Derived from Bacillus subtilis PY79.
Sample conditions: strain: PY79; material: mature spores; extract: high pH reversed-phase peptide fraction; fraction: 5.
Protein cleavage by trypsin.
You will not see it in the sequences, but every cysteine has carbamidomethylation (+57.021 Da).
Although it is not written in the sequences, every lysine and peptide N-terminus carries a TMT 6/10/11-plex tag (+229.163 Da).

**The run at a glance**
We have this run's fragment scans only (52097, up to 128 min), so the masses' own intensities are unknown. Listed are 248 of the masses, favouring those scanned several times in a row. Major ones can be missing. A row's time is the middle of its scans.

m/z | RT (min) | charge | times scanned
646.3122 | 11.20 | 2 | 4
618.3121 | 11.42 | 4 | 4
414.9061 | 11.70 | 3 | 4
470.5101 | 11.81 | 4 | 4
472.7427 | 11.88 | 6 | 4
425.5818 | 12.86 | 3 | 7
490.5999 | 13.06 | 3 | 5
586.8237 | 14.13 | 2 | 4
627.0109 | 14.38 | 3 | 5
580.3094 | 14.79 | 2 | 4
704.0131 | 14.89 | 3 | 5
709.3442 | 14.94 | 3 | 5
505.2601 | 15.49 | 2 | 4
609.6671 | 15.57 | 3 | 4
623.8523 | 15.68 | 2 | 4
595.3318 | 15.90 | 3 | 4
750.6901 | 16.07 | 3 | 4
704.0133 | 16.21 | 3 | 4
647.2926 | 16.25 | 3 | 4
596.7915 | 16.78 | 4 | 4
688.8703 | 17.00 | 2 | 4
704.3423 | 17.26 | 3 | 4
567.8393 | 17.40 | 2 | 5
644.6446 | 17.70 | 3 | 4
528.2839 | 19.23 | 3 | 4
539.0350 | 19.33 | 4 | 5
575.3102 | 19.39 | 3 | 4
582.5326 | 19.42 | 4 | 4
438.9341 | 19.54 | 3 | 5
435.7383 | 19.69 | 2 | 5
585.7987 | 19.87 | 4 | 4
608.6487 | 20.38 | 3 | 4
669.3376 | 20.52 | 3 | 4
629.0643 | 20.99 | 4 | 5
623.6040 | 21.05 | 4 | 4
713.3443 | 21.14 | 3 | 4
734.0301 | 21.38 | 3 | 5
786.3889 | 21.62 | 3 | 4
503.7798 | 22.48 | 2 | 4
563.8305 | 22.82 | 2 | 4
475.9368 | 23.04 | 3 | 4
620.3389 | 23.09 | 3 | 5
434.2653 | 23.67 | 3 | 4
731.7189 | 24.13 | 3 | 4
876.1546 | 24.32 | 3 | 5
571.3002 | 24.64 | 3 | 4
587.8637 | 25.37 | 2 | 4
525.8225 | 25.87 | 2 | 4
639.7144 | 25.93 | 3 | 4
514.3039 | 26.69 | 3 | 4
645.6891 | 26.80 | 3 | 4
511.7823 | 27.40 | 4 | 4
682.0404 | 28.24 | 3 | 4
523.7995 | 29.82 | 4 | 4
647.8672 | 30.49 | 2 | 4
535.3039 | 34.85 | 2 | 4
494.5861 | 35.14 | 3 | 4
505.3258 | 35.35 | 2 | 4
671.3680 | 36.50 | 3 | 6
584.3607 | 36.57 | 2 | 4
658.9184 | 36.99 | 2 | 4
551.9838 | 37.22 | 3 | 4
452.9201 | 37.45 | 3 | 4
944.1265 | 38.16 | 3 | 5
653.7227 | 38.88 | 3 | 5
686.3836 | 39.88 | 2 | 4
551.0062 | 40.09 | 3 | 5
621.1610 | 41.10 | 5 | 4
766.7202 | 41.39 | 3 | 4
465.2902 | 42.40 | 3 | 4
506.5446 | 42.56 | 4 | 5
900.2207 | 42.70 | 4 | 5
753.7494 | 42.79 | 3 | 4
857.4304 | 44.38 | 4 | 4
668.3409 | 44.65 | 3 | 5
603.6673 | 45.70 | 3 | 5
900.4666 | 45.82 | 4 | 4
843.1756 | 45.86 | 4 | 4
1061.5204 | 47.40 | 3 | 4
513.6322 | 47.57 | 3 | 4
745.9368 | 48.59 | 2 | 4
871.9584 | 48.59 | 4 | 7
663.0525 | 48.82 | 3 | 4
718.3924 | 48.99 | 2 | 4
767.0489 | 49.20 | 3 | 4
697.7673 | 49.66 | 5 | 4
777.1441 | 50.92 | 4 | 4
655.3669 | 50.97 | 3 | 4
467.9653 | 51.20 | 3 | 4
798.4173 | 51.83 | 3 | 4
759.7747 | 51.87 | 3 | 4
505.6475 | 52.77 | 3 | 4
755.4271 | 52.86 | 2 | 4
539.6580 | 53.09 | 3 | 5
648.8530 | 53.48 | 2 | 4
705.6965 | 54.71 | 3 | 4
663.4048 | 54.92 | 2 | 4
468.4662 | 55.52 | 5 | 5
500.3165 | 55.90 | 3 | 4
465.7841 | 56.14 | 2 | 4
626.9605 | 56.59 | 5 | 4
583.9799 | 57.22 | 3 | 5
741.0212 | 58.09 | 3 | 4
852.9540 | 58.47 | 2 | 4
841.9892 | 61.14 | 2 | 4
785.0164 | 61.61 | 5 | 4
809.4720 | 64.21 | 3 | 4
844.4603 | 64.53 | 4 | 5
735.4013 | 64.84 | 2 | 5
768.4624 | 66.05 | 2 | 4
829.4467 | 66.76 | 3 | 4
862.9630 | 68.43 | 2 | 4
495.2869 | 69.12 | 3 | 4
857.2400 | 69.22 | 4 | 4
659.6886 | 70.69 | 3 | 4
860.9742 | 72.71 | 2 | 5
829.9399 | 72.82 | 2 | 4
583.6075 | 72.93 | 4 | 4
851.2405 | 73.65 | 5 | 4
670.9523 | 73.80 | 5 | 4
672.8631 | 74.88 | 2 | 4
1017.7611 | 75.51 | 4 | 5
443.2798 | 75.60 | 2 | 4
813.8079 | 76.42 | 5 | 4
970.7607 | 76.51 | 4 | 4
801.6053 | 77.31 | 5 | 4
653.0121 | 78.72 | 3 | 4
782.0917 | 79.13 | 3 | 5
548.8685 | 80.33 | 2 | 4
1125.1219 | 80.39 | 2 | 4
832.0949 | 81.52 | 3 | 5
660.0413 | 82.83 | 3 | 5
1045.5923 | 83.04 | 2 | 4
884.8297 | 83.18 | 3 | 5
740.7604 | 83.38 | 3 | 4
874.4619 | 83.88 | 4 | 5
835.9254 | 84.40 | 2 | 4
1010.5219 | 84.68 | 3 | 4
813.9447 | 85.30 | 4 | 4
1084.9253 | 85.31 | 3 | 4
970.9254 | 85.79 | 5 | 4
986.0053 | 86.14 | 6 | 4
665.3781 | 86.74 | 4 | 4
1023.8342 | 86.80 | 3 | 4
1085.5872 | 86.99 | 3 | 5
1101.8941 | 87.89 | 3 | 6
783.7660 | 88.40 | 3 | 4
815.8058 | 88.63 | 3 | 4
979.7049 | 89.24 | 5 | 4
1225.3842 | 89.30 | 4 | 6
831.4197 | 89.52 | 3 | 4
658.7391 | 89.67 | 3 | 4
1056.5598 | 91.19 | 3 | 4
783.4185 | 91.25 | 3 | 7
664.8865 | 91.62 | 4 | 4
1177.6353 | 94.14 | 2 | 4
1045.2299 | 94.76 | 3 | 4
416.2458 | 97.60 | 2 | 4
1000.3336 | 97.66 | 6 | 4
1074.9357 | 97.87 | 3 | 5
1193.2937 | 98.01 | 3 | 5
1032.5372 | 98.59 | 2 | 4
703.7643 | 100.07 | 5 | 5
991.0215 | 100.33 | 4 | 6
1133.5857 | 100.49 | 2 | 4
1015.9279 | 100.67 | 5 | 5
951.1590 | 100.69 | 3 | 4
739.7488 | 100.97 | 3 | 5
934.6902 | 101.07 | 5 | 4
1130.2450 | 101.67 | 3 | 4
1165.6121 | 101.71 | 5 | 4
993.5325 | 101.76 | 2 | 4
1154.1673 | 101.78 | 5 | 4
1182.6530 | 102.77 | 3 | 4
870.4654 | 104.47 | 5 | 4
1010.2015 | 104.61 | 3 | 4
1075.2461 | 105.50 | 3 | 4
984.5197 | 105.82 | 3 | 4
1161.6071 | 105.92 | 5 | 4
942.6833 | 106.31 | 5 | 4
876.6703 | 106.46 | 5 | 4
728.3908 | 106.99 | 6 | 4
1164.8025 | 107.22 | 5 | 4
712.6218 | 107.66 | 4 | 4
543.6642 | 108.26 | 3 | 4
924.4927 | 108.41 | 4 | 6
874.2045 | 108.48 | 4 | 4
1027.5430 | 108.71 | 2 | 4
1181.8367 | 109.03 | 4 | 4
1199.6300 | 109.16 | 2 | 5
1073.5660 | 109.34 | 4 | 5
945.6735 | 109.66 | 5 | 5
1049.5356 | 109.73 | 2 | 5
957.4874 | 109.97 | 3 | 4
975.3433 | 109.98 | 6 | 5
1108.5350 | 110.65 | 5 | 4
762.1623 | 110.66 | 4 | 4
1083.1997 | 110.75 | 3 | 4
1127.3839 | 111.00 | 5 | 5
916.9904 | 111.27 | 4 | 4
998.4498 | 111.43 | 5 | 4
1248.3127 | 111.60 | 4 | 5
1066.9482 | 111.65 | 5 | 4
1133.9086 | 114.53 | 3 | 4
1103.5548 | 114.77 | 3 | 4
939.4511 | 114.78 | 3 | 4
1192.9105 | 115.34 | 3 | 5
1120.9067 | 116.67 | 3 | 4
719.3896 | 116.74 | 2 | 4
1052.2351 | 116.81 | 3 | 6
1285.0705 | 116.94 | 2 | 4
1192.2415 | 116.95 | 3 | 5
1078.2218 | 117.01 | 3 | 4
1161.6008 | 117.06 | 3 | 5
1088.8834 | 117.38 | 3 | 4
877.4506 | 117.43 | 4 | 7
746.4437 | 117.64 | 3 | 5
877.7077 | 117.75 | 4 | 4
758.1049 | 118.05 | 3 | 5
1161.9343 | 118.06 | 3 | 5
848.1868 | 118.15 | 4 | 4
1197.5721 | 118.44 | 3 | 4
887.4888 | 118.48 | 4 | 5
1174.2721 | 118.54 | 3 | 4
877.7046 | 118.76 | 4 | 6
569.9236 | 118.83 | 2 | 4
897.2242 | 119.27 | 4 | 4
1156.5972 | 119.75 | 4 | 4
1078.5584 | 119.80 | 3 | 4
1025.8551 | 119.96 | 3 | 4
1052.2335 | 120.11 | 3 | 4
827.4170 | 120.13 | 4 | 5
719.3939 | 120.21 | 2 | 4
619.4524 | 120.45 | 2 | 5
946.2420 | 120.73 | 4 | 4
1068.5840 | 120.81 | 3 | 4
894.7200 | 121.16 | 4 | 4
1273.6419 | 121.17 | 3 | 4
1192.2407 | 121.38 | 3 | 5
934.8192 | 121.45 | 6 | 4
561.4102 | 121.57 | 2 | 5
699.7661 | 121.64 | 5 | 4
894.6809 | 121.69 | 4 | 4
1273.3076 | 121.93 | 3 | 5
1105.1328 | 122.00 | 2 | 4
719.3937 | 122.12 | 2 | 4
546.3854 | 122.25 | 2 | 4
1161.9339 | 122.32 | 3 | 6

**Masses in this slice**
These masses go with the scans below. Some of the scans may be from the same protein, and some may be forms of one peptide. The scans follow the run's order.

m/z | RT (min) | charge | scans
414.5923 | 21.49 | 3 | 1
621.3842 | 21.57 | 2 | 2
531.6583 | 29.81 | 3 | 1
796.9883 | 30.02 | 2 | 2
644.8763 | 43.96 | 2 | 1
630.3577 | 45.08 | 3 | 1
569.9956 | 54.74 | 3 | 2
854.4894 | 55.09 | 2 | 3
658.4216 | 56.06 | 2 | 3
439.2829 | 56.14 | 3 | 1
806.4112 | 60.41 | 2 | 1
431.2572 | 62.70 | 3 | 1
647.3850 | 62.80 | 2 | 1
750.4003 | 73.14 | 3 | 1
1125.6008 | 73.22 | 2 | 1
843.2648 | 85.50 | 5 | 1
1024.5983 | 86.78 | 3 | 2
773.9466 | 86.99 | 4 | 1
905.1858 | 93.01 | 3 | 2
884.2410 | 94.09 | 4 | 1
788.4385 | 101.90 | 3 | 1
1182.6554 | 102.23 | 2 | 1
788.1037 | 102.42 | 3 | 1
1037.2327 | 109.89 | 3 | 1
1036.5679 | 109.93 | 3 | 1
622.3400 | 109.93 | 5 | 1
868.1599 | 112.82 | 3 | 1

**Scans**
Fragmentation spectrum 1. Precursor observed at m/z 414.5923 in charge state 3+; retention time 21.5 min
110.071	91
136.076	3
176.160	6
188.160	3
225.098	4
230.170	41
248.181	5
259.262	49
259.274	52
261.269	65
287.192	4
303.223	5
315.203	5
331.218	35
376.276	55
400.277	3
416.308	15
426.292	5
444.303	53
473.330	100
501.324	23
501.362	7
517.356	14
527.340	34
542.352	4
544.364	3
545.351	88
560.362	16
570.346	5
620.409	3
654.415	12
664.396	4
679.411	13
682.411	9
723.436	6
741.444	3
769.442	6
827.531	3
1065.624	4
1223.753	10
Peak assignments: y1 (376.276) | y2 (473.330) | y3 (560.362) | b1 (331.218) | b2 (444.303) | b3 (545.351) | b4 (682.411) | b5 (769.442) | y3-H2O (542.352) | y4-H2O (679.411) | b2-H2O (426.292) | b3-H2O (527.340) | b4-H2O (664.396) | a1 (303.223) | a2 (416.308) | a3 (517.356) | a4 (654.415) | a5 (741.444) | internal-HS (225.098) | imm(H) (110.071) | whole tag (230.170)
Possible identities:
- TITHSPK, probability 0.99

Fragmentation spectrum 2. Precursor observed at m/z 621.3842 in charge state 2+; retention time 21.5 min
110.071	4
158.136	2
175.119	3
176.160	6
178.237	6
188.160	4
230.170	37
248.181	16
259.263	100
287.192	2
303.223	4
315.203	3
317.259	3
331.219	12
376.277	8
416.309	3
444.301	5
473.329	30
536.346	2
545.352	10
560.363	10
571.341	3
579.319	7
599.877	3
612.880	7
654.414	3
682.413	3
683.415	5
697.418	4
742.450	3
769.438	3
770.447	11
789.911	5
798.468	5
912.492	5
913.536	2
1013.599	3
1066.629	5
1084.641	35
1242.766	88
The same neutral mass as scan 1, at another charge and at about the same time. Recurring here: scan 1's b1, b2, b3, b4, b5, y1, y2 and y3.
Peak assignments: y1 (376.277) | y2 (473.329) | y3 (560.363) | y4 (697.418) | y5 (798.468) | b1 (331.219) | b2 (444.301) | b3 (545.352) | b4 (682.413) | b5 (769.438) | a1 (303.223) | a2 (416.309) | a4 (654.414) | prec-NH3(2+) (612.880) | imm(H) (110.071) | whole tag (230.170)
Possible identities:
- TITHSPK, probability 0.99

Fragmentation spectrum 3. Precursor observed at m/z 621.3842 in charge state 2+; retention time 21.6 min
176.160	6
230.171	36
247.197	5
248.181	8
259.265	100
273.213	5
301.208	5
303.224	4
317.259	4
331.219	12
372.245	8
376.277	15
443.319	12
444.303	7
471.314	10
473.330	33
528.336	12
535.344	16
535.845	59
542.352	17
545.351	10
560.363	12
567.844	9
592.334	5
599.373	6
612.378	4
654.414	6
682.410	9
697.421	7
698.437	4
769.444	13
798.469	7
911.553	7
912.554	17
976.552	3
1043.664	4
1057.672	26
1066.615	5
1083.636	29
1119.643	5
The same precursor as scan 2 and at about the same time. The peaks in common include that scan's b3, b4, b5, y1, y2, y3, y4 and y5.
Peak assignments: y1 (376.277) | y2 (473.330) | y3 (560.363) | y4 (697.421) | y5 (798.469) | y6 (911.553) | b1 (331.219) | b2 (444.303) | b3 (545.351) | b4 (682.410) | b5 (769.444) | y3-H2O (542.352) | a1 (303.224) | a4 (654.414) | prec-H2O(2+) (612.378) | whole tag (230.171)
Possible identities:
- TITHSPK, probability 0.99

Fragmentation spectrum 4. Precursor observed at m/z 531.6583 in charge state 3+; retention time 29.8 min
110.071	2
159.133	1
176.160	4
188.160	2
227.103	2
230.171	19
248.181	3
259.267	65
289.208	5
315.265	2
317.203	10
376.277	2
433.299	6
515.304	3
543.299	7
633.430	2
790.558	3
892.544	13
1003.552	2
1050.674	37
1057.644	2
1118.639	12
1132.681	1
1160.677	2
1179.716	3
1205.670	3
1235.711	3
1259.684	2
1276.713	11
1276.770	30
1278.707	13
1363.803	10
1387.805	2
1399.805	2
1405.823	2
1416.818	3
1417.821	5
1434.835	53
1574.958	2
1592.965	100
Peak assignments: y1 (376.277) | y2 (433.299) | y3 (790.558) | y5 (1050.674) | y6 (1179.716) | y7 (1276.770) | b1 (317.203) | b3 (543.299) | b6 (1160.677) | a1 (289.208) | a3 (515.304) | a6 (1132.681) | prec (1592.965) | whole tag (230.171)
Possible identities:
- SPEPYKGK, probability 0.99

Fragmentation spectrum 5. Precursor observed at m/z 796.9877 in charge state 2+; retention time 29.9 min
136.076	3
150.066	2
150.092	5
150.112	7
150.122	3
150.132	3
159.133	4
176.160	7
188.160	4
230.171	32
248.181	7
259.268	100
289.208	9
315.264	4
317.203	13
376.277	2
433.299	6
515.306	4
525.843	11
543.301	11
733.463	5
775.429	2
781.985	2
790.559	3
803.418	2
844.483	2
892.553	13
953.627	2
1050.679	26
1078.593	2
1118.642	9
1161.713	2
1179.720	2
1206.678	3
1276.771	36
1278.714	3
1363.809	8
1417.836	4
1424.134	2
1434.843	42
Same neutral mass as scan 4, in a different charge state and at about the same time. Shared peaks include scan 4's b1, b3, y1, y2, y3, y5, y6 and y7.
Peak assignments: y1 (376.277) | y2 (433.299) | y3 (790.559) | y4 (953.627) | y5 (1050.679) | y5(2+) (525.843) | y6 (1179.720) | y7 (1276.771) | b1 (317.203) | b3 (543.301) | b5 (803.418) | y6-H2O (1161.713) | a1 (289.208) | a3 (515.306) | internal-PEPYK (844.483) | imm(Y) (136.076) | whole tag (230.171)
Possible identities:
- SPEPYKGK, probability 0.99

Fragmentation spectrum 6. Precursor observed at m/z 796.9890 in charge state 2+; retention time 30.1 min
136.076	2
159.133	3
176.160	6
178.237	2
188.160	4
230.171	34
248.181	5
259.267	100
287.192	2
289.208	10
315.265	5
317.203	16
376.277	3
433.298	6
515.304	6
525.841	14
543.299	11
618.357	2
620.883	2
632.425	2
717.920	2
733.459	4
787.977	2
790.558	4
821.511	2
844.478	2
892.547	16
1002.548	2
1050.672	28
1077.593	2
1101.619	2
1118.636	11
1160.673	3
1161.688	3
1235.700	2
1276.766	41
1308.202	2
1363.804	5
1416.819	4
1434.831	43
The same precursor as scan 5 and at about the same time. Recurring here: scan 5's b1, b3, y1, y2, y3, y5, y5(2+) and y7.
Peak assignments: y1 (376.277) | y2 (433.298) | y3 (790.558) | y5 (1050.672) | y5(2+) (525.841) | y7 (1276.766) | b1 (317.203) | b3 (543.299) | b6 (1160.673) | a1 (289.208) | a3 (515.304) | prec-H2O(2+) (787.977) | internal-PEPYK (844.478) | imm(Y) (136.076) | whole tag (230.171)
Possible identities:
- SPEPYKGK, probability 0.90

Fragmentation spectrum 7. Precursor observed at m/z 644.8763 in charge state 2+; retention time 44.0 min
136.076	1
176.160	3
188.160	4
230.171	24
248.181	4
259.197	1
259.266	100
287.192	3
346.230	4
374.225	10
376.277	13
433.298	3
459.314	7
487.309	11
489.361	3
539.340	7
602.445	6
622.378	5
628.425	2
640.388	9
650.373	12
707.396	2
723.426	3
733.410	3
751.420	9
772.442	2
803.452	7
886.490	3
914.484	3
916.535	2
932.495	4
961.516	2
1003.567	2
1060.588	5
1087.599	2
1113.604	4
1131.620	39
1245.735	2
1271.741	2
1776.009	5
Peak assignments: b6 (772.442) | whole tag (230.171)
Possible identities:
- VTEAAALASAR, probability 0.60

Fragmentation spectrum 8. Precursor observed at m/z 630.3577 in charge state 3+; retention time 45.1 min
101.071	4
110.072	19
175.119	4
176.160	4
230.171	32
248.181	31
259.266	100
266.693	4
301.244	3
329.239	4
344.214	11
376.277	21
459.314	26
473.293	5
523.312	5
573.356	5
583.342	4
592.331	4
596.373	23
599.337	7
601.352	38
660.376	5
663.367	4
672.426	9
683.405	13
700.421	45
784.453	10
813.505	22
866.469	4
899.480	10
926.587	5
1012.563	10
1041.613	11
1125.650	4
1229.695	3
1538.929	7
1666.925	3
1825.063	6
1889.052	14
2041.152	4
Peak assignments: y1 (376.277) | y2 (523.312) | y3 (660.376) | b1 (329.239) | b3 (473.293) | b4 (601.352) | b5 (700.421) | b6 (813.505) | b7 (926.587) | b8 (1041.613) | b10 (1229.695) | y2-CH4SO (459.314) | y3-CH4SO (596.373) | y4-CH4SO (683.405) | y5-CH4SO (784.453) | y6-CH4SO (899.480) | y7-CH4SO (1012.563) | y8-CH4SO (1125.650) | b4-H2O (583.342) | a1 (301.244) | a4 (573.356) | a5 (672.426) | prec (1889.052) | imm(Q) (101.071) | imm(H) (110.072) | whole tag (230.171)
Possible identities:
- VGSQVIIN[+0.9840]TSHM[+15.9949]K, probability 0.98

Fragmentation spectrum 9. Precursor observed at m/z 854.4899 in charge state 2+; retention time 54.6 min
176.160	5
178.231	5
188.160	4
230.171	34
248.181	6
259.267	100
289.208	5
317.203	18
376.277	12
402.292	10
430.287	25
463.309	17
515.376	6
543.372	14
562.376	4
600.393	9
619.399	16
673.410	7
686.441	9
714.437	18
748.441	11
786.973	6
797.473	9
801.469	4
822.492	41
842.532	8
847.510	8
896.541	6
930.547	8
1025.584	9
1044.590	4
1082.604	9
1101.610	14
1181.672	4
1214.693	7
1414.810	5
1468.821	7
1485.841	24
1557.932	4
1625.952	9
Peak assignments: y1 (376.277) | y2 (463.309) | y3 (562.376) | y4 (619.399) | y5 (748.441) | y6 (847.510) | b1 (317.203) | b2 (430.287) | b3 (543.372) | b4 (600.393) | b5 (714.437) | y7-CH4SO (930.547) | y8-CH4SO (1044.590) | y9-CH4SO (1101.610) | y10-CH4SO (1214.693) | b6-CH4SO (797.473) | b7-CH4SO (896.541) | b8-CH4SO (1025.584) | b9-CH4SO (1082.604) | b10-CH4SO (1181.672) | a1 (289.208) | a2 (402.292) | a3 (515.376) | a5 (686.441) | prec-CH4SO(2+) (822.492) | whole tag (230.171)
Possible identities:
- SLLGNM[+15.9949]VEGVSK, probability 0.99

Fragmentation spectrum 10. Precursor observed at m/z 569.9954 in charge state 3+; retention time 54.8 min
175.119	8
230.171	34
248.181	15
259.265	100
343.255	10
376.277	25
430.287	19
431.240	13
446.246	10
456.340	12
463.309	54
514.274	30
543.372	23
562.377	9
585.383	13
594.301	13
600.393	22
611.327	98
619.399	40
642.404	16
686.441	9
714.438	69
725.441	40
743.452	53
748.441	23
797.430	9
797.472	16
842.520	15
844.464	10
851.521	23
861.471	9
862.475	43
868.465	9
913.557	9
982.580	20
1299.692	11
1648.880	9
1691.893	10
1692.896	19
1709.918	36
Same neutral mass as scan 9, in a different charge state and at about the same time. The peaks in common include scan 9's b3, b4, b5, y1, y2, y3, y4 and y5.
Peak assignments: y1 (376.277) | y2 (463.309) | y3 (562.377) | y4 (619.399) | y5 (748.441) | b2 (430.287) | b3 (543.372) | b4 (600.393) | b5 (714.438) | b6 (861.471) | b6-CH4SO (797.472) | a5 (686.441) | whole tag (230.171)
Possible identities:
- SLLGNM[+15.9949]VEGVSK, probability 0.99

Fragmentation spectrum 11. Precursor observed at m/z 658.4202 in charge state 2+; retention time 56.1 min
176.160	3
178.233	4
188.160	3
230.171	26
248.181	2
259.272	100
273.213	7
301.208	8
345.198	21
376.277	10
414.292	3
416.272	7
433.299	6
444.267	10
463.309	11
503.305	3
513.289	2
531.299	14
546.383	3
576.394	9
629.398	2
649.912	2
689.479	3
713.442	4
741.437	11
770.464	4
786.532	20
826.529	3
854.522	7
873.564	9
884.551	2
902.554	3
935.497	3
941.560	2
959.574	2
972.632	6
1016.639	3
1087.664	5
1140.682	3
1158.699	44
Peak assignments: y1 (376.277) | y2 (433.299) | y3 (546.383) | y7 (902.554) | b1 (301.208) | b2 (414.292) | b6 (770.464) | y2-NH3 (416.272) | y7-H2O (884.551) | a1 (273.213) | prec-NH3(2+) (649.912) | whole tag (230.171)
Possible identities:
- ALGGEIIGK, probability 0.90

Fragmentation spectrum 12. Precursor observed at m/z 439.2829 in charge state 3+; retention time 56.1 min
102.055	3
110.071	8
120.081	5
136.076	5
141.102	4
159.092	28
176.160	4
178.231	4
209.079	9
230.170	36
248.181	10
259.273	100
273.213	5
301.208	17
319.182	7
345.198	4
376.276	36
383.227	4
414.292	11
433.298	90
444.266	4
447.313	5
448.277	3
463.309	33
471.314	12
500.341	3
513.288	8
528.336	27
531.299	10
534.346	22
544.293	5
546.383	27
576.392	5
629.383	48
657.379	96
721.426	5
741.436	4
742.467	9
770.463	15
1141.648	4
The same neutral mass as scan 11, at another charge and at about the same time. Recurring here: that scan's b1, b2, b6, y1, y2 and y3.
Peak assignments: y1 (376.276) | y2 (433.298) | y3 (546.383) | b1 (301.208) | b2 (414.292) | b3 (471.314) | b4 (528.336) | b5 (657.379) | b6 (770.463) | a1 (273.213) | a4 (500.341) | a5 (629.383) | a6 (742.467) | imm(E) (102.055) | whole tag (230.170)
Possible identities:
- ALGGEIIGK, probability 0.99

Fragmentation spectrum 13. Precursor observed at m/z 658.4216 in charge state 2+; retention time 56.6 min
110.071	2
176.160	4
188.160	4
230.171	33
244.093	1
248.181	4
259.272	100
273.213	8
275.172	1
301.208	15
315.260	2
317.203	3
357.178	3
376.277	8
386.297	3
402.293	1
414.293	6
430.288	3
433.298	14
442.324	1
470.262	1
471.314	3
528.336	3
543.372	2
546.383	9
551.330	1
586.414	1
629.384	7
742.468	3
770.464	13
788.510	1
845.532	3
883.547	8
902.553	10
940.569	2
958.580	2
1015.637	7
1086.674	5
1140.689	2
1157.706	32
The same neutral mass as scan 12, in a different charge state and at about the same time. The peaks in common include that scan's b1, b2, b3, b4, b6, y1, y2 and y3.
Peak assignments: y1 (376.277) | y2 (433.298) | y3 (546.383) | y5 (788.510) | y6 (845.532) | y7 (902.553) | y8 (1015.637) | b1 (301.208) | b2 (414.293) | b3 (471.314) | b4 (528.336) | b6 (770.464) | b7 (883.547) | b8 (940.569) | a1 (273.213) | a2 (386.297) | a6 (742.468) | internal-GGE (244.093) | internal-LGGE (357.178) | whole tag (230.171)
Possible identities:
- ALGGEIIGK, probability 0.99

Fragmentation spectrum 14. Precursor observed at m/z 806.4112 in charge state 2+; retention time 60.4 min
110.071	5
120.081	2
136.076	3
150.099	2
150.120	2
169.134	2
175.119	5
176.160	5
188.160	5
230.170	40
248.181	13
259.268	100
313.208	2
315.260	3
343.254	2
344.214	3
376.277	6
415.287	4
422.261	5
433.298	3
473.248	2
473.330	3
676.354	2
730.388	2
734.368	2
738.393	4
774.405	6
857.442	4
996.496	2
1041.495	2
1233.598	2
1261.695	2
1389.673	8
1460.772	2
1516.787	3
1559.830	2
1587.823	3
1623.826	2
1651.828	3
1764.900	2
Peak assignments: no assignments
Possible identities: none found

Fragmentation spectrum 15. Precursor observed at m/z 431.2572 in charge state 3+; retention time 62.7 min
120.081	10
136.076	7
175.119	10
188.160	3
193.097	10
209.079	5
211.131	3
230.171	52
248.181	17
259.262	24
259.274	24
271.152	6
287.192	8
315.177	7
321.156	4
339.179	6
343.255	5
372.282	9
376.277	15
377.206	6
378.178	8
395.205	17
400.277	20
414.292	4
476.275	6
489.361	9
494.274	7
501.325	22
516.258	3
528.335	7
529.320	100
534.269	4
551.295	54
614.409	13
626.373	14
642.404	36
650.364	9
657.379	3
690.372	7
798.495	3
Peak assignments: y1 (175.119) | y3 (395.205) | y4 (494.274) | y5 (551.295) | y6 (650.364) | b1 (287.192) | b2 (400.277) | b3 (529.320) | b4 (642.404) | b6 (798.495) | y2-NH3 (321.156) | y3-NH3 (378.178) | y5-NH3 (534.269) | a2 (372.282) | a3 (501.325) | a4 (614.409) | imm(Y) (136.076) | whole tag (230.171)
Possible identities:
- GLELVGVGYR, probability 0.99

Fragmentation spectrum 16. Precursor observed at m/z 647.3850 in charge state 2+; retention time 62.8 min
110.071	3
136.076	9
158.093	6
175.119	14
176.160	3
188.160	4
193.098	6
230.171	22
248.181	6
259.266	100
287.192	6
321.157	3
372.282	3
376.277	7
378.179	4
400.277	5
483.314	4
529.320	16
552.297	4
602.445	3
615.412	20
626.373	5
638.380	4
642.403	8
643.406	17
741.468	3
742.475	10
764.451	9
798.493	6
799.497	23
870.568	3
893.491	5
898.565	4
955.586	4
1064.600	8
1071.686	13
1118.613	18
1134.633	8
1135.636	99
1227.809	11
Peak assignments: y1 (175.119) | b1 (287.192) | b2 (400.277) | b3 (529.320) | b4 (642.403) | b5 (741.468) | b6 (798.493) | y1-NH3 (158.093) | y2-NH3 (321.157) | y3-NH3 (378.179) | a2 (372.282) | imm(Y) (136.076) | whole tag (230.171) | b4 13C (643.406) | b5 13C (742.475) | b6 13C (799.497)
Possible identities:
- GLELVGVGYR with an M+2 precursor, probability 0.99

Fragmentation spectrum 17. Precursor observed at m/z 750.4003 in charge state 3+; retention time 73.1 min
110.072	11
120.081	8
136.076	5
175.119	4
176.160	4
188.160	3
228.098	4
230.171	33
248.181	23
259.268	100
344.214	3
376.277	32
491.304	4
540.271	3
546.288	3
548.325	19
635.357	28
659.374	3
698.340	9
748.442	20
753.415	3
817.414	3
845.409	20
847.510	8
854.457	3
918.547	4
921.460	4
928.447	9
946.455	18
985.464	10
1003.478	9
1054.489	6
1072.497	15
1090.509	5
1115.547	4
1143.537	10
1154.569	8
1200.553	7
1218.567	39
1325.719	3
Peak assignments: y1 (376.277) | y2 (491.304) | y3 (548.325) | y4 (635.357) | y5 (748.442) | y6 (847.510) | y7 (918.547) | b2 (540.271) | b4 (698.340) | b5 (845.409) | b6 (946.455) | b7 (1003.478) | b8 (1090.509) | b10 (1218.567) | b6-H2O (928.447) | b7-H2O (985.464) | b8-H2O (1072.497) | b9-H2O (1143.537) | b10-CH4SO (1154.569) | b10-H2O (1200.553) | a5 (817.414) | imm(F) (120.081) | imm(Y) (136.076) | whole tag (230.171)
Possible identities:
- YM[+15.9949]TGFTGSAGLAVISGDK, probability 0.99

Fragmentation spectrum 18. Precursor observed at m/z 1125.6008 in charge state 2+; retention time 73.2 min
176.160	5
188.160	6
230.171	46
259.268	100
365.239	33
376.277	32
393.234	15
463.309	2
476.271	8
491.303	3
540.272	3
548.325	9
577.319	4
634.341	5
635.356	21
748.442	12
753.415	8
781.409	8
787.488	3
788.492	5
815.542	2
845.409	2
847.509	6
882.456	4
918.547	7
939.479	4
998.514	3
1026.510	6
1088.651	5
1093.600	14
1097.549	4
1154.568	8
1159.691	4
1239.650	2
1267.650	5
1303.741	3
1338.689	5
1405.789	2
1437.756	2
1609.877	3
Peak assignments: y1 (376.277) | y2 (491.303) | y3 (548.325) | y4 (635.356) | y5 (748.442) | y6 (847.509) | y7 (918.547) | y9 (1088.651) | y10 (1159.691) | y12 (1303.741) | b1 (393.234) | b2 (540.272) | b5 (845.409) | b2-CH4SO (476.271) | b3-CH4SO (577.319) | b4-CH4SO (634.341) | b5-CH4SO (781.409) | b6-CH4SO (882.456) | b7-CH4SO (939.479) | b8-CH4SO (1026.510) | b9-CH4SO (1097.549) | b10-CH4SO (1154.568) | b11-CH4SO (1267.650) | b12-CH4SO (1338.689) | b13-CH4SO (1437.756) | a1 (365.239) | whole tag (230.171)
Possible identities:
- YM[+15.9949]TGFTGSAGLAVISGDK with an M+1 precursor, probability 0.99

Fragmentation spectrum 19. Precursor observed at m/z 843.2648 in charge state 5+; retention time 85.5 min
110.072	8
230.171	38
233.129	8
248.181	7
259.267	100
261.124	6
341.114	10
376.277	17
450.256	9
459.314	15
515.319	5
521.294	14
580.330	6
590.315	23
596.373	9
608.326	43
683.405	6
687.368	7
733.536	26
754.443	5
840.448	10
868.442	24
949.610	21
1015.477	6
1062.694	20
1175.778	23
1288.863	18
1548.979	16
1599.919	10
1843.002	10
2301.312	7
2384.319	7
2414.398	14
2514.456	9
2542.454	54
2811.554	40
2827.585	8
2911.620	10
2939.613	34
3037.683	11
Peak assignments: y1 (376.277) | b2 (515.319) | b9 (1599.919) | b12 (1843.002) | b14 (2301.312) | b15 (2414.398) | b16 (2542.454) | b19 (2811.554) | b20 (2939.613) | y2-CH4SO (459.314) | y3-CH4SO (596.373) | y4-CH4SO (683.405) | y5-CH4SO (754.443) | a16 (2514.456) | a20 (2911.620) | imm(H) (110.072) | whole tag (230.171)
Possible identities:
- WVIQEEIKDAGDKTLQPGDQVILEASHM[+15.9949]K with an M+1 precursor, probability 0.30
- WVIQEEIKDAGDKTLQPGDQ[+0.9840]VILEASHM[+15.9949]K, probability 0.20
- WVIQEEIKDAGDKTLQ[+0.9840]PGDQVILEASHM[+15.9949]K, probability 0.10
The 1 Da shift has two readings: isotope or deamidation.

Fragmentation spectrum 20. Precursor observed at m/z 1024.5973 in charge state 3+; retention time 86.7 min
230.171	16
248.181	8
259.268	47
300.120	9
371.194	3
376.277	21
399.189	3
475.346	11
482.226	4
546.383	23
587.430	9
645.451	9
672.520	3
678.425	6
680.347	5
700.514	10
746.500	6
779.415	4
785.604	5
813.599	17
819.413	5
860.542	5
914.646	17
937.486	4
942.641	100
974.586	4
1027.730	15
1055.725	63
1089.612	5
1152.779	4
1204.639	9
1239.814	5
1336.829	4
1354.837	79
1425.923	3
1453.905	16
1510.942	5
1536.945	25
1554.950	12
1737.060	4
Peak assignments: y1 (376.277) | y2 (475.346) | y3 (546.383) | y4 (645.451) | y5 (746.500) | y6 (860.542) | y7 (974.586) | y8 (1089.612) | y9 (1204.639) | b1 (587.430) | b2 (700.514) | b3 (813.599) | b4 (942.641) | b5 (1055.725) | b6 (1152.779) | b7 (1239.814) | b8 (1354.837) | b9 (1453.905) | b10 (1554.950) | b8-H2O (1336.829) | b10-H2O (1536.945) | b12-H2O (1737.060) | a2 (672.520) | a3 (785.604) | a4 (914.646) | a5 (1027.730) | internal-PSD (300.120) | internal-PSDV (399.189) | whole tag (230.171)
Possible identities:
- KLLEIPSDVTVTLN[+0.9840]DNNTVAVK, probability 0.98

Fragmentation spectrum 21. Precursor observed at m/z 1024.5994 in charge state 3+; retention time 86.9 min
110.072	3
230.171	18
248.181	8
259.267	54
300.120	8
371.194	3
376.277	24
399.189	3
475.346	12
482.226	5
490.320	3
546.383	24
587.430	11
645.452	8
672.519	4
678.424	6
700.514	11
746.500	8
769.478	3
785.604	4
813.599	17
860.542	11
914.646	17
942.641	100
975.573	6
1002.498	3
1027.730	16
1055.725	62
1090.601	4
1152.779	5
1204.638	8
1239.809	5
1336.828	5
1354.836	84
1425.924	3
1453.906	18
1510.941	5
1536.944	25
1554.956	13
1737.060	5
The same precursor as scan 20 and at about the same time. A modification may sit on another residue here, which would move the fragments between the two sites. Recurring here: that scan's b10, y1, y2, y3, y4, y5, y6 and y9.
Peak assignments: y1 (376.277) | y2 (475.346) | y3 (546.383) | y4 (645.452) | y5 (746.500) | y6 (860.542) | y7 (975.573) | y8 (1090.601) | y9 (1204.638) | b1 (587.430) | b2 (700.514) | b3 (813.599) | b4 (942.641) | b5 (1055.725) | b6 (1152.779) | b7 (1239.809) | b8 (1354.836) | b9 (1453.906) | b10 (1554.956) | b8-H2O (1336.828) | b10-H2O (1536.944) | b12-H2O (1737.060) | a2 (672.519) | a3 (785.604) | a4 (914.646) | a5 (1027.730) | internal-PSD (300.120) | internal-PSDV (399.189) | whole tag (230.171)
Possible identities:
- KLLEIPSDVTVTLNDN[+0.9840]NTVAVK, probability 0.95

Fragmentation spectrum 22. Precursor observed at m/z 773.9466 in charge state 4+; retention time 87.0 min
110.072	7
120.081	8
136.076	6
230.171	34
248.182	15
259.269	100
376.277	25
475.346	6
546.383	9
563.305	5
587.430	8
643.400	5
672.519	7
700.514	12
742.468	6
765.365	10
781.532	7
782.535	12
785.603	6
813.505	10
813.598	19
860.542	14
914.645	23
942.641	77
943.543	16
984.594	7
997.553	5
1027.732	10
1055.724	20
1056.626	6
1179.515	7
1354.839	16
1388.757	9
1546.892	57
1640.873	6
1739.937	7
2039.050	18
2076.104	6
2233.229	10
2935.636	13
Peak assignments: y1 (376.277) | y2 (475.346) | y3 (546.383) | y6 (860.542) | b1 (587.430) | b2 (700.514) | b3 (813.598) | b4 (942.641) | b5 (1055.724) | b8 (1354.839) | a2 (672.519) | a3 (785.603) | a4 (914.645) | a5 (1027.732) | prec(2+) (1546.892) | whole tag (230.171)
Possible identities:
- KLLEIPSDVTVTLNDNNTVAVK plus a sodium ion in place of a proton (+21.982 Da), site not determined, probability 0.40

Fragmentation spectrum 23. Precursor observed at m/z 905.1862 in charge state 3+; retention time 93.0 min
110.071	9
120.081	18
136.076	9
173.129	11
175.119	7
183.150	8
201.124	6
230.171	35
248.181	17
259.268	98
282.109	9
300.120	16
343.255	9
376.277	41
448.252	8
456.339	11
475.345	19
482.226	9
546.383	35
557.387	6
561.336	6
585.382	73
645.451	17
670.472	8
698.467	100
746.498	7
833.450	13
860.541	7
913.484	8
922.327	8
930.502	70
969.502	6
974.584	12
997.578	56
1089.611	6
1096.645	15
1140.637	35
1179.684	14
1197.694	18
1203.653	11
Relative to scan 20, this peptide measures about 358.23 Da lighter. Recurring here: scan 20's y1, y2, y3, y4, y5, y6, y7 and y8.
Peak assignments: y1 (376.277) | y2 (475.345) | y3 (546.383) | y4 (645.451) | y5 (746.498) | y6 (860.541) | y7 (974.584) | y8 (1089.611) | y9 (1203.653) | b1 (343.255) | b2 (456.339) | b3 (585.382) | b4 (698.467) | b7 (997.578) | b8 (1096.645) | b9 (1197.694) | b9-H2O (1179.684) | a3 (557.387) | a4 (670.472) | internal-VT-CO (173.129) | internal-VT (201.124) | internal-PSD-H2O (282.109) | internal-PSD (300.120) | whole tag (230.171)
Possible identities:
- LLEIPSDVTVTLNDNNTVAVK, probability 0.99

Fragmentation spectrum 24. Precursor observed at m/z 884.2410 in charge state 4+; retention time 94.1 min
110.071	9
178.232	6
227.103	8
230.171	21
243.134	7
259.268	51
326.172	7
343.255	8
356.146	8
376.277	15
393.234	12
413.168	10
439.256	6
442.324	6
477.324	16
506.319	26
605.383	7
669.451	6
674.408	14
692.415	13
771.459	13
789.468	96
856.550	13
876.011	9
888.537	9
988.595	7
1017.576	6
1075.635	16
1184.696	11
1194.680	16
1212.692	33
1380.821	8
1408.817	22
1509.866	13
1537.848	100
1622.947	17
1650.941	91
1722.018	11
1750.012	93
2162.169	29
Peak assignments: y1 (376.277) | y2 (477.324) | y3 (605.383) | y4 (692.415) | y5 (789.468) | y6 (888.537) | y7 (1017.576) | b1 (343.255) | b2 (442.324) | b4 (669.451) | b7 (988.595) | b8 (1075.635) | b9 (1212.692) | b11 (1408.817) | b12 (1537.848) | b13 (1650.941) | b14 (1750.012) | b18 (2162.169) | y4-H2O (674.408) | y5-H2O (771.459) | b9-H2O (1194.680) | a9 (1184.696) | a11 (1380.821) | a12 (1509.866) | a13 (1622.947) | a14 (1722.018) | internal-PE (227.103) | internal-EI (243.134) | internal-PVE (326.172) | internal-PEE (356.146) | internal-PEEG (413.168) | internal-PVEI (439.256) | imm(H) (110.071) | whole tag (230.171)
Possible identities:
- LVLNVGYSHPVEIVPEEGIEIEVPSQTK, probability 0.99

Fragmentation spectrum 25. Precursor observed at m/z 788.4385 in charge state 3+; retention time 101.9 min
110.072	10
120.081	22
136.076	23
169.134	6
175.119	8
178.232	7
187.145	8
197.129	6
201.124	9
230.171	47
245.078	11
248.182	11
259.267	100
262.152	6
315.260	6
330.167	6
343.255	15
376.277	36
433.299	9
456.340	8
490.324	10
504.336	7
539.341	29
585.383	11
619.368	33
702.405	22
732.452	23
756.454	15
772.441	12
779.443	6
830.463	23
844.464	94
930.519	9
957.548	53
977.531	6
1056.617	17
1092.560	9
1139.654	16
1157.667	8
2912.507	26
Peak assignments: y1 (376.277) | y2 (539.341) | y3 (702.405) | y5 (830.463) | y6 (977.531) | y7 (1092.560) | b1 (343.255) | b2 (456.340) | b3 (585.383) | b6 (844.464) | b7 (957.548) | b8 (1056.617) | b9 (1157.667) | b9-H2O (1139.654) | a1 (315.260) | internal-VT (201.124) | internal-IES (330.167) | imm(F) (120.081) | imm(Y) (136.076) | whole tag (230.171)
Possible identities:
- LIESGDLVTLDFGAYYK with an M+1 precursor, probability 0.99

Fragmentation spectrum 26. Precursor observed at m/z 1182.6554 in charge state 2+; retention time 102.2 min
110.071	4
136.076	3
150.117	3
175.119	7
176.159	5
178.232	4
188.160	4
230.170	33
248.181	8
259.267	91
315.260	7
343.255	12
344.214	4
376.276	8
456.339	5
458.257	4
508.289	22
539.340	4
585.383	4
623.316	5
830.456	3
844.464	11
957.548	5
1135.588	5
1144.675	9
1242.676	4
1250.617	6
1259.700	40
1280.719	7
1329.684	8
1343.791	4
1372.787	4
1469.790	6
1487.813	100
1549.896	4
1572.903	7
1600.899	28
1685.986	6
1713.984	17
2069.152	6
Peak assignments: y1 (376.276) | y2 (539.340) | y5 (830.456) | b1 (343.255) | b2 (456.339) | b3 (585.383) | b6 (844.464) | b7 (957.548) | a1 (315.260) | imm(Y) (136.076) | whole tag (230.170)
Possible identities:
- LIESGDLVTLDFGAYYK with an M+2 precursor, probability 0.90

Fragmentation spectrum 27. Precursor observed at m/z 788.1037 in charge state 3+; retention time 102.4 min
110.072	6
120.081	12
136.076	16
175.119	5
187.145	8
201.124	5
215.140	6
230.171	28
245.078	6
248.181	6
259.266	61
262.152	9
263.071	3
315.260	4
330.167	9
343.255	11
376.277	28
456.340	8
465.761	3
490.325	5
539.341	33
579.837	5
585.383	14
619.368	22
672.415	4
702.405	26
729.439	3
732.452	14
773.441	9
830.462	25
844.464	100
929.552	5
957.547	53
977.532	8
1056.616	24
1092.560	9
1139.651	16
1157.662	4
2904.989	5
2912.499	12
Peak assignments: y1 (376.277) | y2 (539.341) | y3 (702.405) | y4 (773.441) | y5 (830.462) | y6 (977.532) | y7 (1092.560) | b1 (343.255) | b2 (456.340) | b3 (585.383) | b4 (672.415) | b5 (729.439) | b6 (844.464) | b7 (957.547) | b8 (1056.616) | b9 (1157.662) | b9-H2O (1139.651) | a1 (315.260) | a7 (929.552) | internal-TL-CO (187.145) | internal-VT (201.124) | internal-TL (215.140) | internal-IES (330.167) | imm(F) (120.081) | imm(Y) (136.076) | whole tag (230.171)
Possible identities:
- LIESGDLVTLDFGAYYK, probability 0.99

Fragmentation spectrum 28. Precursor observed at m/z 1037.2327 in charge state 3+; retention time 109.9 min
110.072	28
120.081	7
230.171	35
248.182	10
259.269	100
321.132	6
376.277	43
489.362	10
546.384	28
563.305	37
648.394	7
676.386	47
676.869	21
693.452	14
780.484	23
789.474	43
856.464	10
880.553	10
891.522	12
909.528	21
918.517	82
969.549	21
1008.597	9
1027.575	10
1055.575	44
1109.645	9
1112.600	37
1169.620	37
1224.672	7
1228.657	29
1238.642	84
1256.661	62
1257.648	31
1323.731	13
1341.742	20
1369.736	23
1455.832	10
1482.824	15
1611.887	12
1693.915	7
Peak assignments: y1 (376.277) | y2 (489.362) | y3 (546.384) | y4 (693.452) | y5 (780.484) | y6 (909.528) | y7 (1008.597) | y8 (1109.645) | y9 (1224.672) | b3 (563.305) | b4 (676.386) | b5 (789.474) | b6 (918.517) | b7 (1055.575) | b8 (1112.600) | b9 (1169.620) | b10 (1256.661) | b11 (1369.736) | b12 (1482.824) | b14(2+) (856.464) | y6-H2O (891.522) | b10-H2O (1238.642) | b14-H2O (1693.915) | a4 (648.394) | a7 (1027.575) | a10 (1228.657) | a11 (1341.742) | imm(H) (110.072) | imm(F) (120.081) | whole tag (230.171)
Possible identities:
- GFEIIEHGGSLIQTTADTVESFGIK with an M+2 precursor, probability 0.99

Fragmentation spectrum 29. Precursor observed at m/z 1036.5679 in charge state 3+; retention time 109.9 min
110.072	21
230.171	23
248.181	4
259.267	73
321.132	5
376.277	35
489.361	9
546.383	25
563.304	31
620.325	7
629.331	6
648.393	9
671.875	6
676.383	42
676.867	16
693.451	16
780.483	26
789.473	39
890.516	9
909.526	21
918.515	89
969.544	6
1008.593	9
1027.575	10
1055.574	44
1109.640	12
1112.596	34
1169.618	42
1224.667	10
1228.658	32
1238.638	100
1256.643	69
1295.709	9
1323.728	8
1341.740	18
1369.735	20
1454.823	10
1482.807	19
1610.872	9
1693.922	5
Peak assignments: y1 (376.277) | y2 (489.361) | y3 (546.383) | y4 (693.451) | y5 (780.483) | y6 (909.526) | y7 (1008.593) | y8 (1109.640) | y9 (1224.667) | y10 (1295.709) | b3 (563.304) | b4 (676.383) | b5 (789.473) | b6 (918.515) | b7 (1055.574) | b8 (1112.596) | b9 (1169.618) | b10 (1256.643) | b11 (1369.735) | b12 (1482.807) | b13 (1610.872) | b10-H2O (1238.638) | b14-H2O (1693.922) | a4 (648.393) | a6 (890.516) | a7 (1027.575) | a10 (1228.658) | a11 (1341.740) | a12 (1454.823) | imm(H) (110.072) | whole tag (230.171)
Possible identities:
- GFEIIEHGGSLIQTTADTVESFGIK, probability 0.90

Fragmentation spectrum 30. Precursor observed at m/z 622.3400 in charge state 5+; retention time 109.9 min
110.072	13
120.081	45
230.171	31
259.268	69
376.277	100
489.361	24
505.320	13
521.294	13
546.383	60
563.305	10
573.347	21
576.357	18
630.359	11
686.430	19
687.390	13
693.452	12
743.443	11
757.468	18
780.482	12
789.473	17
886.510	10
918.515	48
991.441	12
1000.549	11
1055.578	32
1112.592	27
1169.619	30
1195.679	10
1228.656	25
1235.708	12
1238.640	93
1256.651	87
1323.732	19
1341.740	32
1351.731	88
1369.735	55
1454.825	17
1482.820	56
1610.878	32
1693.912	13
The same neutral mass as scan 29, in a different charge state and at about the same time. Shared peaks include that scan's b11, b12, b13, y1, y2, y3, y4 and y5.
Peak assignments: y1 (376.277) | y2 (489.361) | y3 (546.383) | y4 (693.452) | y5 (780.482) | b3 (563.305) | b5 (789.473) | b6 (918.515) | b7 (1055.578) | b8 (1112.592) | b9 (1169.619) | b10 (1256.651) | b11 (1369.735) | b12 (1482.820) | b13 (1610.878) | b10-H2O (1238.640) | b11-H2O (1351.731) | b14-H2O (1693.912) | a10 (1228.656) | a11 (1341.740) | a12 (1454.825) | imm(H) (110.072) | imm(F) (120.081) | whole tag (230.171)
Possible identities:
- GFEIIEHGGSLIQTTADTVESFGIK, probability 0.99

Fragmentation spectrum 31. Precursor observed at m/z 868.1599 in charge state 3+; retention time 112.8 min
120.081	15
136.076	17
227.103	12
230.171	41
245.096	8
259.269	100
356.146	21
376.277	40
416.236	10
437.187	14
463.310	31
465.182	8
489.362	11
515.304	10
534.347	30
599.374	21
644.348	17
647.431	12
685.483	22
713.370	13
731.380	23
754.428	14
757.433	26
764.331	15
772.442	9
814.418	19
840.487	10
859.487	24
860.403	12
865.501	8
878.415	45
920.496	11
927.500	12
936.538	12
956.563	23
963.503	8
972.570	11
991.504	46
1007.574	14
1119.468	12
Peak assignments: b5 (757.433) | b6 (920.496) | imm(Y) (136.076) | whole tag (230.171)
Possible identities:
- AEVLDYAVELAQELAEKPR, probability 0.45
- VHKNRYTTDVYYDIK, probability 0.15
Another sequence also explains some of the peaks.

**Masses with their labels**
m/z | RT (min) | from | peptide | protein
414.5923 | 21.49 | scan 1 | TITHSPK | yqhT
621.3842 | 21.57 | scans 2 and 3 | TITHSPK | yqhT
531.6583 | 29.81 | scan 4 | SPEPYKGK | rplF
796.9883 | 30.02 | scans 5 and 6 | SPEPYKGK | rplF
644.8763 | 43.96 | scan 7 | VTEAAALASAR (uncertain) | glpX, if the peptide is right
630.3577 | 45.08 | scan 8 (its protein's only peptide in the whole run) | VGSQVIIN[+0.9840]TSHM[+15.9949]K | ydhK (rests on one peptide)
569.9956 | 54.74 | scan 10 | SLLGNM[+15.9949]VEGVSK | rplF
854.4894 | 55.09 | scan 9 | SLLGNM[+15.9949]VEGVSK | rplF
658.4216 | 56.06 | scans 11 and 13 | ALGGEIIGK | glpX
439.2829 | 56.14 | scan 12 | ALGGEIIGK | glpX
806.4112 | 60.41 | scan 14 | unknown | -
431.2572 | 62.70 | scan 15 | GLELVGVGYR | rplF
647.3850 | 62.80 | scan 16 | GLELVGVGYR with an M+2 precursor | rplF
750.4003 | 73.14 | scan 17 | YM[+15.9949]TGFTGSAGLAVISGDK | yqhT
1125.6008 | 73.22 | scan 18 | YM[+15.9949]TGFTGSAGLAVISGDK with an M+1 precursor | yqhT
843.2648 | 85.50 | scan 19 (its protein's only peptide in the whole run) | WVIQEEIKDAGDKTLQPGDQVILEASHM[+15.9949]K with an M+1 precursor (only a guess) | ydhK, if the peptide is right (rests on one peptide)
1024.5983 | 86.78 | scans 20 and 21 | KLLEIPSDVTVTLN[+0.9840]DNNTVAVK | rplF
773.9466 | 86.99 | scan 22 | KLLEIPSDVTVTLNDNNTVAVK plus a sodium ion in place of a proton (+21.982 Da), site not determined (only a guess) | rplF, if the peptide is right
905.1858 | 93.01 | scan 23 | LLEIPSDVTVTLNDNNTVAVK | rplF
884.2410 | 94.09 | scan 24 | LVLNVGYSHPVEIVPEEGIEIEVPSQTK | rplF
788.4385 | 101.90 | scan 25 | LIESGDLVTLDFGAYYK with an M+1 precursor | yqhT
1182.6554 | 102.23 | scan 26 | LIESGDLVTLDFGAYYK with an M+2 precursor | yqhT
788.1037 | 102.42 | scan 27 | LIESGDLVTLDFGAYYK | yqhT
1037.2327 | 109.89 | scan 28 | GFEIIEHGGSLIQTTADTVESFGIK with an M+2 precursor | yqhT
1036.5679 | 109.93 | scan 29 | GFEIIEHGGSLIQTTADTVESFGIK | yqhT
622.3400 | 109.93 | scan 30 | GFEIIEHGGSLIQTTADTVESFGIK | yqhT
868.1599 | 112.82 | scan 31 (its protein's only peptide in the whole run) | AEVLDYAVELAQELAEKPR (only a guess) | pksI, if the peptide is right (rests on one peptide)

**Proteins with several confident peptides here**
- Scans 1, 2, 3, 17, 18, 25, 26, 27, 28, 29 and 30: 4 peptides of Uncharacterized peptidase YqhT (yqhT, P54518). These scans cover residues 28-45, 64-88, 202-218 and 342-348 of its 353 residues.
- Scans 4, 5, 6, 9, 10, 15, 16, 20, 21, 23 and 24: 6 peptides of Large ribosomal subunit protein uL6 (rplF, P46898). These scans cover residues 7-28, 71-82, 87-96, 104-131 and 154-161 of its 179 residues. Scan 22 may belong here too.